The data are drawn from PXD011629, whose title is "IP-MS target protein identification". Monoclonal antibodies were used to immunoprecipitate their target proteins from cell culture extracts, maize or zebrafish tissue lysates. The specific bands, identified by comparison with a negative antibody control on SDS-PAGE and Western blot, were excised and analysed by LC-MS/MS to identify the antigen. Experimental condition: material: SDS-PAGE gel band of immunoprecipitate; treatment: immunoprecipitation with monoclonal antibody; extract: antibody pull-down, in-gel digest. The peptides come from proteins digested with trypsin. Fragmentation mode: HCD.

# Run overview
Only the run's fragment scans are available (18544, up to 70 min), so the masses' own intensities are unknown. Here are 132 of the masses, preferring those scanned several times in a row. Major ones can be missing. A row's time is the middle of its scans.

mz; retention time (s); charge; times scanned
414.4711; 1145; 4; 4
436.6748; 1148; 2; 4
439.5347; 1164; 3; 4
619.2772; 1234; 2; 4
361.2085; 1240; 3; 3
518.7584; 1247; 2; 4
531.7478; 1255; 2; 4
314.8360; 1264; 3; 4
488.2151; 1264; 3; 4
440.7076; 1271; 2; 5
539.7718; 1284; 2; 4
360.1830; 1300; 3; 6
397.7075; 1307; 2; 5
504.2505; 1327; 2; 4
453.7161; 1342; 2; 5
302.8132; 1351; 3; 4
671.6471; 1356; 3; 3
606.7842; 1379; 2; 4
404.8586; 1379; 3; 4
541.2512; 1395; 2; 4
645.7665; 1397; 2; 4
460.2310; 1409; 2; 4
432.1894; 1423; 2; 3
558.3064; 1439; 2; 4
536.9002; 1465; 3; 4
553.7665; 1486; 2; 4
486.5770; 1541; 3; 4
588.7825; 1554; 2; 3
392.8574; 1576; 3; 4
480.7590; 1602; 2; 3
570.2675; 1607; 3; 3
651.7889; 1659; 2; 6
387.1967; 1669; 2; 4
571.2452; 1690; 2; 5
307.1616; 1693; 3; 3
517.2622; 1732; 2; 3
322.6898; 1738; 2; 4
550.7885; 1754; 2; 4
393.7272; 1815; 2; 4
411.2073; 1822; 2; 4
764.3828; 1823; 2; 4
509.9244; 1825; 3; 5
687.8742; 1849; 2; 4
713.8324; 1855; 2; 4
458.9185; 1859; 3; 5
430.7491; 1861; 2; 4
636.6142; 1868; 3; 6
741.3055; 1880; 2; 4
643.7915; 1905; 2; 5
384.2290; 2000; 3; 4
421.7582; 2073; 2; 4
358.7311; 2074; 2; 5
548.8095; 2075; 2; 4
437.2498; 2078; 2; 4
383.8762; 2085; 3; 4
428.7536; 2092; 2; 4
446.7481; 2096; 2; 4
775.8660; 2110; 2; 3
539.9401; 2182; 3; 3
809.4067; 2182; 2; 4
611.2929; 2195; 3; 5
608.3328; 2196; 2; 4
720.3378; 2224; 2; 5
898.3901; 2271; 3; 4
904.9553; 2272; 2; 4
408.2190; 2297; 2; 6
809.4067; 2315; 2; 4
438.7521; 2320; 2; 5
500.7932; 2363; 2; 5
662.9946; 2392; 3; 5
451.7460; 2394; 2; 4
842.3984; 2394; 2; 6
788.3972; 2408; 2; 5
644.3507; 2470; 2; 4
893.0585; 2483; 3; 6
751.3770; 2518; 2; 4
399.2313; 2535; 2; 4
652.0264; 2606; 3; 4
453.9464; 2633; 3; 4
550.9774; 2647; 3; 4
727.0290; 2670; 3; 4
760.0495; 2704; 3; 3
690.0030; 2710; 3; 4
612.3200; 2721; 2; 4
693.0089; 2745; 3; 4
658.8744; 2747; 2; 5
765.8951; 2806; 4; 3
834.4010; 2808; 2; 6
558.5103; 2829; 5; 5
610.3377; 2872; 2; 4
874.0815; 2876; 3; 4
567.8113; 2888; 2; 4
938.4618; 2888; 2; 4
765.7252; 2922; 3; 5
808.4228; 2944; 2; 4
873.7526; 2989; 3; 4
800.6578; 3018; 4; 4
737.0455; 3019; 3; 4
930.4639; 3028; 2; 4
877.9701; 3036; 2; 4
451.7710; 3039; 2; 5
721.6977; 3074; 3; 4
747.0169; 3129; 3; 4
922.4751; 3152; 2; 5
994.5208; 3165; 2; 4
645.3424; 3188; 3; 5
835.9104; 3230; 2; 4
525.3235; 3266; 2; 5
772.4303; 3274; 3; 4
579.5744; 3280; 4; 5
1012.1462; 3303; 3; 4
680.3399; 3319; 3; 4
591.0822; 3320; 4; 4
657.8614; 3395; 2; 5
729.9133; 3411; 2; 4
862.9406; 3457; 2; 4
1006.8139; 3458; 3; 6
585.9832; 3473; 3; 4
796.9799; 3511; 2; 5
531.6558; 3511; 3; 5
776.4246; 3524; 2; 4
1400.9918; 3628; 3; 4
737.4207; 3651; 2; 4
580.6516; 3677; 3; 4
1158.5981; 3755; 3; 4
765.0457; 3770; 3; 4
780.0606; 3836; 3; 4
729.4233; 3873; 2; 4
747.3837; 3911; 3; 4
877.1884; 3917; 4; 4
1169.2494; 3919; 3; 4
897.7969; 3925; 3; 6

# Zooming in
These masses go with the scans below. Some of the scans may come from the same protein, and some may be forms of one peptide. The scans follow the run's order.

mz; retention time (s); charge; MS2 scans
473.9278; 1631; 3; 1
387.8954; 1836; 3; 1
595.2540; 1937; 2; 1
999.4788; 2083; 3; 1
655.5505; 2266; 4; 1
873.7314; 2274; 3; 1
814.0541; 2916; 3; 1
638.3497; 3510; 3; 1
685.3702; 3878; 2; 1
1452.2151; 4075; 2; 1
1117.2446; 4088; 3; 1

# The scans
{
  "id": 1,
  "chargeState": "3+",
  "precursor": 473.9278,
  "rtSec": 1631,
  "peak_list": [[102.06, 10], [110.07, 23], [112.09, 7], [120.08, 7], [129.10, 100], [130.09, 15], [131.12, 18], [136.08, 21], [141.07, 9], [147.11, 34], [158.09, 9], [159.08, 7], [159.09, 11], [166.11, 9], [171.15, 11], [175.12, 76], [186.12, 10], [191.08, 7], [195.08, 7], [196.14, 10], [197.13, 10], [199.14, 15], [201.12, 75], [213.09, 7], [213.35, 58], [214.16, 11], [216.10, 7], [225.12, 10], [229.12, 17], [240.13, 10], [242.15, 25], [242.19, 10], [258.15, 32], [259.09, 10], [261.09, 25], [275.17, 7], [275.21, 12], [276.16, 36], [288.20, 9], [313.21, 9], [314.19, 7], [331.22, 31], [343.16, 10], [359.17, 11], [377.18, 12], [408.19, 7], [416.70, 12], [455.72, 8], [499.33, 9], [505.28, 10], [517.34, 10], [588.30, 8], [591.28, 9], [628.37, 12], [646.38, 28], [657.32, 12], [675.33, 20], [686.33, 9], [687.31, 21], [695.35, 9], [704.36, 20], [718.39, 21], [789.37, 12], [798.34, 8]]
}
Leading candidate: SGLKDSSVEELKK
How sure: very strong
Other candidates: -
From: RNA polymerase II-associated protein 3 (RPAP3, Q9H6T3, Homo sapiens)
Assignments:
| m/z | ion |
|---|---|
| 102.06 | imm E |
| 129.10 | y1-H2O+ |
| 130.09 | y1-NH3+ |
| 147.11 | y1+ |
| 240.13 | b3-H2O+ |
| 258.15 | b3+ |
| 275.21 | y2+ |
| 499.33 | y4-H2O+ |
| 517.34 | y4+ |
| 588.30 | b6+ |
| 628.37 | y5-H2O+ |
| 646.38 | y5+ |
| 657.32 | b7-H2O+ |
| 675.33 | b7+ |

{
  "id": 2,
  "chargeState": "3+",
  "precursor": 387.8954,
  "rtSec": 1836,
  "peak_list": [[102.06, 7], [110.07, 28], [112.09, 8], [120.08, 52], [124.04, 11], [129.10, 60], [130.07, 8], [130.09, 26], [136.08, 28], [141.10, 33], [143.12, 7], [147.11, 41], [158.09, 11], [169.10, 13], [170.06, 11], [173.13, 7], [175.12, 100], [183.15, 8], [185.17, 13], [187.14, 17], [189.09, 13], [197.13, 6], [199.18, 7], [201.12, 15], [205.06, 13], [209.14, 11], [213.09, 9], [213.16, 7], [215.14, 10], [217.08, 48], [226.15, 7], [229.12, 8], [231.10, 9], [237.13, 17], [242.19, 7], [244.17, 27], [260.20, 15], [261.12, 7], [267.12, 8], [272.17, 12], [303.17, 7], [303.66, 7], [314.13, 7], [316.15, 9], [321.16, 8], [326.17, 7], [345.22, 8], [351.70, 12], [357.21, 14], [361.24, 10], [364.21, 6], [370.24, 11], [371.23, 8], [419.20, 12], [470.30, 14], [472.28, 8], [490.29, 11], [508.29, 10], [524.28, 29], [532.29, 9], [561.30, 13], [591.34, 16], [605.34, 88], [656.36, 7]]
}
Leading candidate: KVEITTETIK
How sure: very strong
Other candidates: -
From: GPI-anchor transamidase (PIGK, Q92643, Homo sapiens)
Assignments:
| m/z | ion |
|---|---|
| 102.06 | imm E |
| 129.10 | y1-H2O+ |
| 130.09 | y1-NH3+ |
| 147.11 | y1+ |
| 237.13 | y4-NH3++ |
| 242.19 | y2-H2O+ |
| 260.20 | y2+ |
| 357.21 | b3+ |
| 361.24 | y3+ |
| 470.30 | b4+ |
| 472.28 | y4-H2O+ |
| 490.29 | y4+ |
| 508.29 | b9++ |
| 591.34 | y5+ |

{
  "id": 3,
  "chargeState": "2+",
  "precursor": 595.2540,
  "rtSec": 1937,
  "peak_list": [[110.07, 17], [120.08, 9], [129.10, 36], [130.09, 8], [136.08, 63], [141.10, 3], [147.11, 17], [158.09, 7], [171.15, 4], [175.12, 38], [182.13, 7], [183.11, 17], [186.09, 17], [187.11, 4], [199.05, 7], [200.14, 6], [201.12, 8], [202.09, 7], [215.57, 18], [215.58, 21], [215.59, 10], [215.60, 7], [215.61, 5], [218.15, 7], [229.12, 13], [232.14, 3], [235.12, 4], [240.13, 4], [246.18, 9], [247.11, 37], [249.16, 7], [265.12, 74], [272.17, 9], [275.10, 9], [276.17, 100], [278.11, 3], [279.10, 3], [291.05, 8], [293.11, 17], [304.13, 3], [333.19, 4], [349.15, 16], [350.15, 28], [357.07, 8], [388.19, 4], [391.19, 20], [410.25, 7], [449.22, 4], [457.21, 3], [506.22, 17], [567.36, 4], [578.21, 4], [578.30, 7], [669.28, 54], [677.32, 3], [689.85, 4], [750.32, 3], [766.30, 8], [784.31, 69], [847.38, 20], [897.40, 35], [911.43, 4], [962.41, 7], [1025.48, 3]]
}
Leading candidate: EYLDYDDTR
How sure: very strong
Other candidates: -
From: Nucleolar complex protein 4 homolog (NOC4L, Q9BVI4, Homo sapiens)
Assignments:
| m/z | ion |
|---|---|
| 136.08 | imm Y |
| 158.09 | y1-NH3+ |
| 175.12 | y1+ |
| 201.12 | int. LD-CO |
| 229.12 | int. LD |
| 265.12 | a2+ |
| 275.10 | b2-H2O+ |
| 276.17 | y2+ |
| 279.10 | int. DY |
| 293.11 | b2+ |
| 388.19 | b3-H2O+ |
| 391.19 | y3+ |
| 506.22 | y4+ |
| 669.28 | y5+ |
| 766.30 | y6-H2O+ |
| 784.31 | y6+ |
| 897.40 | y7+ |

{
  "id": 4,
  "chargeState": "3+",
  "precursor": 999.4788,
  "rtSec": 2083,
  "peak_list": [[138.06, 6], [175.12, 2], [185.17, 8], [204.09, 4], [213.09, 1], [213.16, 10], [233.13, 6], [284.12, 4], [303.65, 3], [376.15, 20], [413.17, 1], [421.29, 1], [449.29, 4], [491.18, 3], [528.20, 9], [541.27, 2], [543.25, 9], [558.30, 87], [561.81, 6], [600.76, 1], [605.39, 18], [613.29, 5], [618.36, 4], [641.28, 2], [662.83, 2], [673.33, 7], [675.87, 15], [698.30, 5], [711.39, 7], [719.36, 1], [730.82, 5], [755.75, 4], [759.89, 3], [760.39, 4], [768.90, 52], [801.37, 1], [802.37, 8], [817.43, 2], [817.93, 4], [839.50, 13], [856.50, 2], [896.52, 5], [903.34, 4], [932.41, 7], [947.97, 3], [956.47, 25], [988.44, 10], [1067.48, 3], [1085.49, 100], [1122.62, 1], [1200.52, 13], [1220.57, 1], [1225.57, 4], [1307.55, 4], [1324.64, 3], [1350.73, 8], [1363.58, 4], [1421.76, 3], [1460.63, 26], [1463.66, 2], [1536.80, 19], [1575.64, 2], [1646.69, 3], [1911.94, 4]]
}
Leading candidate: VLVHRPHGPELDADPYDPGEEDPAQSR
How sure: very strong
Other candidates: -
From: Nucleolar complex protein 4 homolog (NOC4L, Q9BVI4, Homo sapiens)
Assignments:
| m/z | ion |
|---|---|
| 175.12 | y1+ |
| 185.17 | a2+ |
| 213.09 | int. DP |
| 213.16 | b2+ |
| 284.12 | int. GPE |
| 376.15 | int. DPY |
| 413.17 | int. PGEE |
| 421.29 | a4+ |
| 449.29 | b4+ |
| 491.18 | int. DPYD |
| 528.20 | int. PGEED |
| 541.27 | y5-NH3+ |
| 543.25 | y10++ |
| 558.30 | y5+ |
| 561.81 | b10++ |
| 600.76 | y11++ |
| 605.39 | b5+ |
| 618.36 | b11++ |
| 641.28 | int. PELDAD |
| 673.33 | y6+ |
| 675.87 | b12++ |
| 711.39 | b13++ |
| 730.82 | y13++ |
| 759.89 | b14-H2O++ |
| 760.39 | b14-NH3++ |
| 768.90 | b14++ |
| 802.37 | y7+ |
| 817.43 | b15++ |
| 817.93 | b15++ 13C |
| 839.50 | b7+ |
| 896.52 | b8+ |
| 947.97 | b17-NH3++ |
| 956.47 | b17++ |
| 988.44 | y9+ |
| 1067.48 | y10-H2O+ |
| 1085.49 | y10+ |
| 1122.62 | b10+ |
| 1200.52 | y11+ |
| 1350.73 | b12+ |
| 1363.58 | y12+ |
| 1421.76 | b13+ |
| 1460.63 | y13+ |
| 1536.80 | b14+ |
| 1646.69 | y15+ |
| 1911.94 | b17+ |

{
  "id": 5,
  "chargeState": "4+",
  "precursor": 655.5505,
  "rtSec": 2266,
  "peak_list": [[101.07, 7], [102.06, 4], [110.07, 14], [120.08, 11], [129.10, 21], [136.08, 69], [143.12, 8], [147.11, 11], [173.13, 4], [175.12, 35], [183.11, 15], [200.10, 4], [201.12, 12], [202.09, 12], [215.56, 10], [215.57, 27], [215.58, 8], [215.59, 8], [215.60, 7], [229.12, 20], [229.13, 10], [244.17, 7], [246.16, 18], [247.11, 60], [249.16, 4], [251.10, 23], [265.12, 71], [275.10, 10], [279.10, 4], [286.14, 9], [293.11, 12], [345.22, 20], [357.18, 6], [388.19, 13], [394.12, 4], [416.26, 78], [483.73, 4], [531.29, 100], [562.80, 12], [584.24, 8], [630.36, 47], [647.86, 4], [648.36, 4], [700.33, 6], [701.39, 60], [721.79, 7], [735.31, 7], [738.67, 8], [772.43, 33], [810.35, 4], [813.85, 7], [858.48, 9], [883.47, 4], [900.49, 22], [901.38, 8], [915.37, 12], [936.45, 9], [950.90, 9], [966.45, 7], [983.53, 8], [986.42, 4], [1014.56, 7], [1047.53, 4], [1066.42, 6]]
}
Leading candidate: EYLDYDDTRYHTM[Oxidation]QAAVDAVAR
How sure: very strong
Other candidates: -
From: Nucleolar complex protein 4 homolog (NOC4L, Q9BVI4, Homo sapiens)
Assignments:
| m/z | ion |
|---|---|
| 101.07 | imm Q |
| 102.06 | a1+ |
| 110.07 | imm H |
| 136.08 | imm Y |
| 175.12 | y1+ |
| 200.10 | int. QA |
| 201.12 | int. LD-CO |
| 229.12 | int. LD |
| 229.13 | y2-NH3+ |
| 246.16 | y2+ |
| 251.10 | int. DY-CO |
| 265.12 | a2+ |
| 275.10 | b2-H2O+ |
| 279.10 | int. DY |
| 286.14 | int. AVD |
| 293.11 | b2+ |
| 345.22 | y3+ |
| 357.18 | int. AAVD |
| 388.19 | b3-H2O+ |
| 394.12 | int. DYD |
| 416.26 | y4+ |
| 531.29 | y5+ |
| 630.36 | y6+ |
| 701.39 | y7+ |
| 735.31 | b18+++ |
| 738.67 | y19+++ |
| 772.43 | y8+ |
| 883.47 | y9-NH3+ |
| 900.49 | y9+ |
| 915.37 | b14-H2O++ |
| 950.90 | b15-H2O++ |
| 983.53 | y10-CH4SO+ |
| 986.42 | b16-H2O++ |
| 1047.53 | y10+ |

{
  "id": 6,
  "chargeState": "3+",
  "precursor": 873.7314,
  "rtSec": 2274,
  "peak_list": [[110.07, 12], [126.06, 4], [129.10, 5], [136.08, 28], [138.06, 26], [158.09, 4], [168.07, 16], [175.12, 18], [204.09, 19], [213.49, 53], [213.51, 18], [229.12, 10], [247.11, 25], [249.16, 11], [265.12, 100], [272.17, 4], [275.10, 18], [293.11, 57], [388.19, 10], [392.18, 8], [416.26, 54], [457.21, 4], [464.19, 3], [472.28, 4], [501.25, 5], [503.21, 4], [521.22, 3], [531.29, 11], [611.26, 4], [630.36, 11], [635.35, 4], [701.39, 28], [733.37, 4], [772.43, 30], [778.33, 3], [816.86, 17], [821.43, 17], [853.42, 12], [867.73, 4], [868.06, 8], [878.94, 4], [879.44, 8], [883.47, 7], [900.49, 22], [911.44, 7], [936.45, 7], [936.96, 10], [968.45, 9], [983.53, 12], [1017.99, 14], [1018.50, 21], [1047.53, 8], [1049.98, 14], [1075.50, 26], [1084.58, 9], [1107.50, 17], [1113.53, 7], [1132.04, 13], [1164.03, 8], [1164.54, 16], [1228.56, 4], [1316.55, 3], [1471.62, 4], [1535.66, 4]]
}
The same neutral mass as scan 5, at another charge and at about the same time. Shared peaks include scan 5's y1+, y4+, y5+, y6+, y7+, y8+, y9+ and y10+.
Leading candidate: EYLDYDDTRYHTM[Oxidation]QAAVDAVAR
How sure: very strong
Other candidates: -
From: Nucleolar complex protein 4 homolog (NOC4L, Q9BVI4, Homo sapiens)
Assignments:
| m/z | ion |
|---|---|
| 110.07 | imm H |
| 136.08 | imm Y |
| 158.09 | y1-NH3+ |
| 175.12 | y1+ |
| 229.12 | int. LD |
| 265.12 | a2+ |
| 275.10 | b2-H2O+ |
| 293.11 | b2+ |
| 388.19 | b3-H2O+ |
| 392.18 | int. YLD |
| 416.26 | y4+ |
| 503.21 | b4-H2O+ |
| 521.22 | b4+ |
| 531.29 | y5+ |
| 630.36 | y6+ |
| 701.39 | y7+ |
| 772.43 | y8+ |
| 821.43 | y15-CH4SO++ |
| 853.42 | y15++ |
| 867.73 | p-H2O+++ |
| 868.06 | p-NH3+++ |
| 883.47 | y9-NH3+ |
| 900.49 | y9+ |
| 936.45 | y17-CH4SO++ |
| 936.96 | y17-CH4SO++ 13C |
| 968.45 | y17++ |
| 983.53 | y10-CH4SO+ |
| 1017.99 | y18-CH4SO++ |
| 1018.50 | y18-CH4SO++ 13C |
| 1047.53 | y10+ |
| 1049.98 | y18++ |
| 1075.50 | y19-CH4SO++ |
| 1084.58 | y11-CH4SO+ |
| 1107.50 | y19++ |
| 1132.04 | y20-CH4SO++ |
| 1164.03 | y20++ |
| 1164.54 | y20++ 13C |
| 1316.55 | b10-H2O+ |
| 1471.62 | b11+ |

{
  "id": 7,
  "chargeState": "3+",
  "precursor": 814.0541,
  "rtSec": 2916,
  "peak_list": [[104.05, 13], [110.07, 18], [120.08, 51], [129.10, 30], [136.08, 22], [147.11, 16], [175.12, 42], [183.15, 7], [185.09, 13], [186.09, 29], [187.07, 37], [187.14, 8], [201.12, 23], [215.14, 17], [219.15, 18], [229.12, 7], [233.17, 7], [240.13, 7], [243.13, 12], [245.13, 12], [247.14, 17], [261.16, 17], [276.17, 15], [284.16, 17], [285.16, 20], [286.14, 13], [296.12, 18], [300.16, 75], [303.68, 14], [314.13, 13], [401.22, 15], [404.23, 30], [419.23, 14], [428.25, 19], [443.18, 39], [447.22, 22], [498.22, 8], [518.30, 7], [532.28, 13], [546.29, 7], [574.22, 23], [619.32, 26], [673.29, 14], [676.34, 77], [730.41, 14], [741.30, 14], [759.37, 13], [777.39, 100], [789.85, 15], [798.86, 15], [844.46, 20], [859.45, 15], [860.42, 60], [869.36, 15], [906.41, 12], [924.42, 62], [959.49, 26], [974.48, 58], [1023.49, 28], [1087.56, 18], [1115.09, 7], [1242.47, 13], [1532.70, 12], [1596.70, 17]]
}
Leading candidate: GELFVGQLPSEEMVM[Oxidation]TGSQGATR
How sure: very strong
Other candidates: -
From: Nucleolar complex protein 4 homolog (NOC4L, Q9BVI4, Homo sapiens)
Assignments:
| m/z | ion |
|---|---|
| 104.05 | imm M |
| 120.08 | imm F |
| 175.12 | y1+ |
| 185.09 | int. PS |
| 186.09 | int. GQ |
| 187.07 | b2+ |
| 215.14 | int. EL-CO |
| 219.15 | int. FV-CO |
| 233.17 | int. LF-CO |
| 243.13 | int. EL |
| 247.14 | int. FV |
| 261.16 | int. LF |
| 276.17 | y2+ |
| 285.16 | int. VGQ |
| 296.12 | int. PSE-H2O |
| 300.16 | b3+ |
| 314.13 | int. PSE |
| 404.23 | y4+ |
| 419.23 | a4+ |
| 443.18 | int. PSEE |
| 447.22 | b4+ |
| 518.30 | a5+ |
| 532.28 | y5+ |
| 546.29 | b5+ |
| 574.22 | int. PSEEM |
| 619.32 | y6+ |
| 673.29 | int. PSEEMV |
| 676.34 | y7+ |
| 759.37 | y8-H2O+ |
| 777.39 | y8+ |
| 789.85 | y15-H2O++ |
| 798.86 | y15++ |
| 844.46 | b8+ |
| 860.42 | y9-CH4SO+ |
| 906.41 | y9-H2O+ |
| 924.42 | y9+ |
| 959.49 | y10-CH4SO+ |
| 1023.49 | y10+ |
| 1532.70 | y15-CH4SO+ |
| 1596.70 | y15+ |

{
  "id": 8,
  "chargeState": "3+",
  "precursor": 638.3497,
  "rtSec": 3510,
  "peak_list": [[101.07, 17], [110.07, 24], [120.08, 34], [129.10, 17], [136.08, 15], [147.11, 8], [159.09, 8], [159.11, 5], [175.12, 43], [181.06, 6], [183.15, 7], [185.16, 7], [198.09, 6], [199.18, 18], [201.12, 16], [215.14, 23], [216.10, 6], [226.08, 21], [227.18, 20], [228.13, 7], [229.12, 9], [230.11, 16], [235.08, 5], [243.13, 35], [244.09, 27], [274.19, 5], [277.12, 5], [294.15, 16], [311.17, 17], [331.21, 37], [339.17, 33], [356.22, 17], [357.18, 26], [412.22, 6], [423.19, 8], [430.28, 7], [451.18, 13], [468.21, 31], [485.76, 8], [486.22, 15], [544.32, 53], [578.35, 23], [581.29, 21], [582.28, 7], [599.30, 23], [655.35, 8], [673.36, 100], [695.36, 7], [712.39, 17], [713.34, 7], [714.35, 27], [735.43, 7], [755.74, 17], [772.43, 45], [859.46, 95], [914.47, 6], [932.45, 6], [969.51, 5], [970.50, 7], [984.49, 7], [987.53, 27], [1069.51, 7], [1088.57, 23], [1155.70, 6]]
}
Leading candidate: ENLELILTQSVENVGVR
How sure: very strong
Other candidates: -
From: Large ribosomal subunit protein bL9m (MRPL9, Q9BYD2, Homo sapiens)
Assignments:
| m/z | ion |
|---|---|
| 101.07 | imm Q |
| 175.12 | y1+ |
| 199.18 | int. LI-CO |
| 201.12 | int. VE-CO |
| 215.14 | int. LT |
| 216.10 | a2+ |
| 226.08 | b2-H2O+ |
| 227.18 | int. LI |
| 228.13 | int. NL |
| 229.12 | int. VE |
| 230.11 | int. TQ |
| 243.13 | int. LE |
| 244.09 | b2+ |
| 274.19 | y2+ |
| 331.21 | y3+ |
| 339.17 | b3-H2O+ |
| 356.22 | int. LEL |
| 357.18 | b3+ |
| 430.28 | y4+ |
| 468.21 | b4-H2O+ |
| 486.22 | b4+ |
| 544.32 | y5+ |
| 581.29 | b5-H2O+ |
| 582.28 | b5-NH3+ |
| 599.30 | b5+ |
| 655.35 | y6-H2O+ |
| 673.36 | y6+ |
| 695.36 | b6-NH3+ |
| 712.39 | b6+ |
| 772.43 | y7+ |
| 859.46 | y8+ |
| 969.51 | y9-H2O+ |
| 970.50 | y9-NH3+ |
| 987.53 | y9+ |
| 1088.57 | y10+ |

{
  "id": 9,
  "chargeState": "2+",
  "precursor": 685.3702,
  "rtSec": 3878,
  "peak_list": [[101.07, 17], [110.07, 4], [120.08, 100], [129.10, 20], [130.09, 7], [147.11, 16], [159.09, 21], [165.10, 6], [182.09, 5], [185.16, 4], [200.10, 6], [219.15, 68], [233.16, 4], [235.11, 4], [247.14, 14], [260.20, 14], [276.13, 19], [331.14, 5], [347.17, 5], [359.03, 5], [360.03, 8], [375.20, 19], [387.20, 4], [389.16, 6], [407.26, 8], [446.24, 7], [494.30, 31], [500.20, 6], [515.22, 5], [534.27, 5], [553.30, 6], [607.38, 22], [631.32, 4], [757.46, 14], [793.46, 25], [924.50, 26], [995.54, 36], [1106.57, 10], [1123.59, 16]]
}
Leading candidate: VFQAMWLSFLK
How sure: very strong
Other candidates: -
From: Nucleolar complex protein 4 homolog (NOC4L, Q9BVI4, Homo sapiens)
Assignments:
| m/z | ion |
|---|---|
| 101.07 | imm Q |
| 120.08 | imm F |
| 129.10 | y1-H2O+ |
| 130.09 | y1-NH3+ |
| 147.11 | y1+ |
| 159.09 | imm W |
| 200.10 | int. QA |
| 219.15 | a2+ |
| 235.11 | int. SF |
| 247.14 | b2+ |
| 260.20 | y2+ |
| 276.13 | int. FQ |
| 331.14 | int. QAM |
| 347.17 | int. FQA |
| 375.20 | b3+ |
| 387.20 | int. WLS |
| 389.16 | int. AMW |
| 407.26 | y3+ |
| 446.24 | b4+ |
| 494.30 | y4+ |
| 534.27 | int. WLSF |
| 553.30 | y9-H2O++ |
| 607.38 | y5+ |
| 793.46 | y6+ |
| 924.50 | y7+ |
| 995.54 | y8+ |
| 1106.57 | y9-NH3+ |
| 1123.59 | y9+ |

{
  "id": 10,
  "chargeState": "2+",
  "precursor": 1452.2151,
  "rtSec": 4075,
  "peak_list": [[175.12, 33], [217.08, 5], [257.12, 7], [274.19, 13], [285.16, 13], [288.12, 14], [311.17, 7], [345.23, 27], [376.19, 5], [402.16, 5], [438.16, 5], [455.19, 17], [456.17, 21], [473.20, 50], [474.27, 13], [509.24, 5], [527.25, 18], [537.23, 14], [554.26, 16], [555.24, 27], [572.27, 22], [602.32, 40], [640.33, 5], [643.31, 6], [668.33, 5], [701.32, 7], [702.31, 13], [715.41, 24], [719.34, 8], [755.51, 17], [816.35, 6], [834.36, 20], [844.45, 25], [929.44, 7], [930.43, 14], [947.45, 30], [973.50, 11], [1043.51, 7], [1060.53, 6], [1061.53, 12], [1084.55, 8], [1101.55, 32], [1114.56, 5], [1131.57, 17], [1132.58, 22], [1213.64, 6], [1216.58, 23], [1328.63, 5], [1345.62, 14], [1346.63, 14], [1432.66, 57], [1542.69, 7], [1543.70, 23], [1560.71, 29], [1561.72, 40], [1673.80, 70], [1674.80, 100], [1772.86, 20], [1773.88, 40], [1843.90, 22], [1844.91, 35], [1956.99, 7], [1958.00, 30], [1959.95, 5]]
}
Leading candidate: SEANAVFDILAVLQSEDQEEIQEAVR
How sure: very strong
Other candidates: -
From: Nucleolar complex protein 4 homolog (NOC4L, Q9BVI4, Homo sapiens)
Assignments:
| m/z | ion |
|---|---|
| 175.12 | y1+ |
| 217.08 | b2+ |
| 257.12 | int. ANA |
| 274.19 | y2+ |
| 285.16 | int. NAV |
| 288.12 | b3+ |
| 345.23 | y3+ |
| 376.19 | int. FDI |
| 402.16 | b4+ |
| 455.19 | b5-H2O+ |
| 456.17 | b5-NH3+ |
| 473.20 | b5+ |
| 474.27 | y4+ |
| 554.26 | b6-H2O+ |
| 555.24 | b6-NH3+ |
| 572.27 | b6+ |
| 602.32 | y5+ |
| 701.32 | b7-H2O+ |
| 702.31 | b7-NH3+ |
| 715.41 | y6+ |
| 719.34 | b7+ |
| 816.35 | b8-H2O+ |
| 834.36 | b8+ |
| 844.45 | y7+ |
| 929.44 | b9-H2O+ |
| 947.45 | b9+ |
| 973.50 | y8+ |
| 1043.51 | b10-NH3+ |
| 1060.53 | b10+ |
| 1101.55 | y9+ |
| 1131.57 | b11+ |
| 1132.58 | b11+ 13C |
| 1216.58 | y10+ |
| 1345.62 | y11+ |
| 1346.63 | y11+ 13C |
| 1432.66 | y12+ |
| 1542.69 | y13-H2O+ |
| 1560.71 | y13+ |
| 1561.72 | y13+ 13C |
| 1673.80 | y14+ |
| 1674.80 | y14+ 13C |
| 1772.86 | y15+ |
| 1773.88 | y15+ 13C |
| 1843.90 | y16+ |
| 1844.91 | y16+ 13C |
| 1956.99 | y17+ |

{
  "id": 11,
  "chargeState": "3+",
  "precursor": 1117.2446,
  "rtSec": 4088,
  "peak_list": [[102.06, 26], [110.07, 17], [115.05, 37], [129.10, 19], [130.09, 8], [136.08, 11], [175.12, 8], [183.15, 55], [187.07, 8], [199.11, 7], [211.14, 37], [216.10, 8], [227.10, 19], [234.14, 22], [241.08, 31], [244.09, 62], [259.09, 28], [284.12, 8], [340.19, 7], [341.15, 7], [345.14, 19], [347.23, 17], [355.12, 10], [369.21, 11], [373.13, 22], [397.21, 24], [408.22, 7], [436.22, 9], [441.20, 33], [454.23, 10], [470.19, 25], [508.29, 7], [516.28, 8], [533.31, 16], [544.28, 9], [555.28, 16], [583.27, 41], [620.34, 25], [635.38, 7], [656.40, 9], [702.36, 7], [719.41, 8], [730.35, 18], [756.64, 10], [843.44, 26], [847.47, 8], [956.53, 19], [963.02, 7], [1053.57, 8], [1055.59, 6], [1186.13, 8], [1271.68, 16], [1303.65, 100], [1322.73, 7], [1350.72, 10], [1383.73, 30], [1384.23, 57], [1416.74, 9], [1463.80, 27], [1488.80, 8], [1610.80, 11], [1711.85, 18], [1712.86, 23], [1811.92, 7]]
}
Leading candidate: no confident match

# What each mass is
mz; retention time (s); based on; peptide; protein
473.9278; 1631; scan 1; SGLKDSSVEELKK; RPAP3
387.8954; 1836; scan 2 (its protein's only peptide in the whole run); KVEITTETIK; PIGK (rests on one peptide)
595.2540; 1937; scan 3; EYLDYDDTR; NOC4L
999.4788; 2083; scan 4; VLVHRPHGPELDADPYDPGEEDPAQSR; NOC4L
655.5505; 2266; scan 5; EYLDYDDTRYHTM[Oxidation]QAAVDAVAR; NOC4L
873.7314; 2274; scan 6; EYLDYDDTRYHTM[Oxidation]QAAVDAVAR; NOC4L
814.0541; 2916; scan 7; GELFVGQLPSEEMVM[Oxidation]TGSQGATR; NOC4L
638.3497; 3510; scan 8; ENLELILTQSVENVGVR; MRPL9
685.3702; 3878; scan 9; VFQAMWLSFLK; NOC4L
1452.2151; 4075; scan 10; SEANAVFDILAVLQSEDQEEIQEAVR; NOC4L
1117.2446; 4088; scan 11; unassigned; -

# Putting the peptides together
- Scans 3, 4, 5, 6, 7, 9 and 10: 6 peptides of Nucleolar complex protein 4 homolog (NOC4L, Q9BVI4, Homo sapiens). These scans cover residues 26-51, 64-86, 173-194, 251-261 and 403-429 of its 516 residues.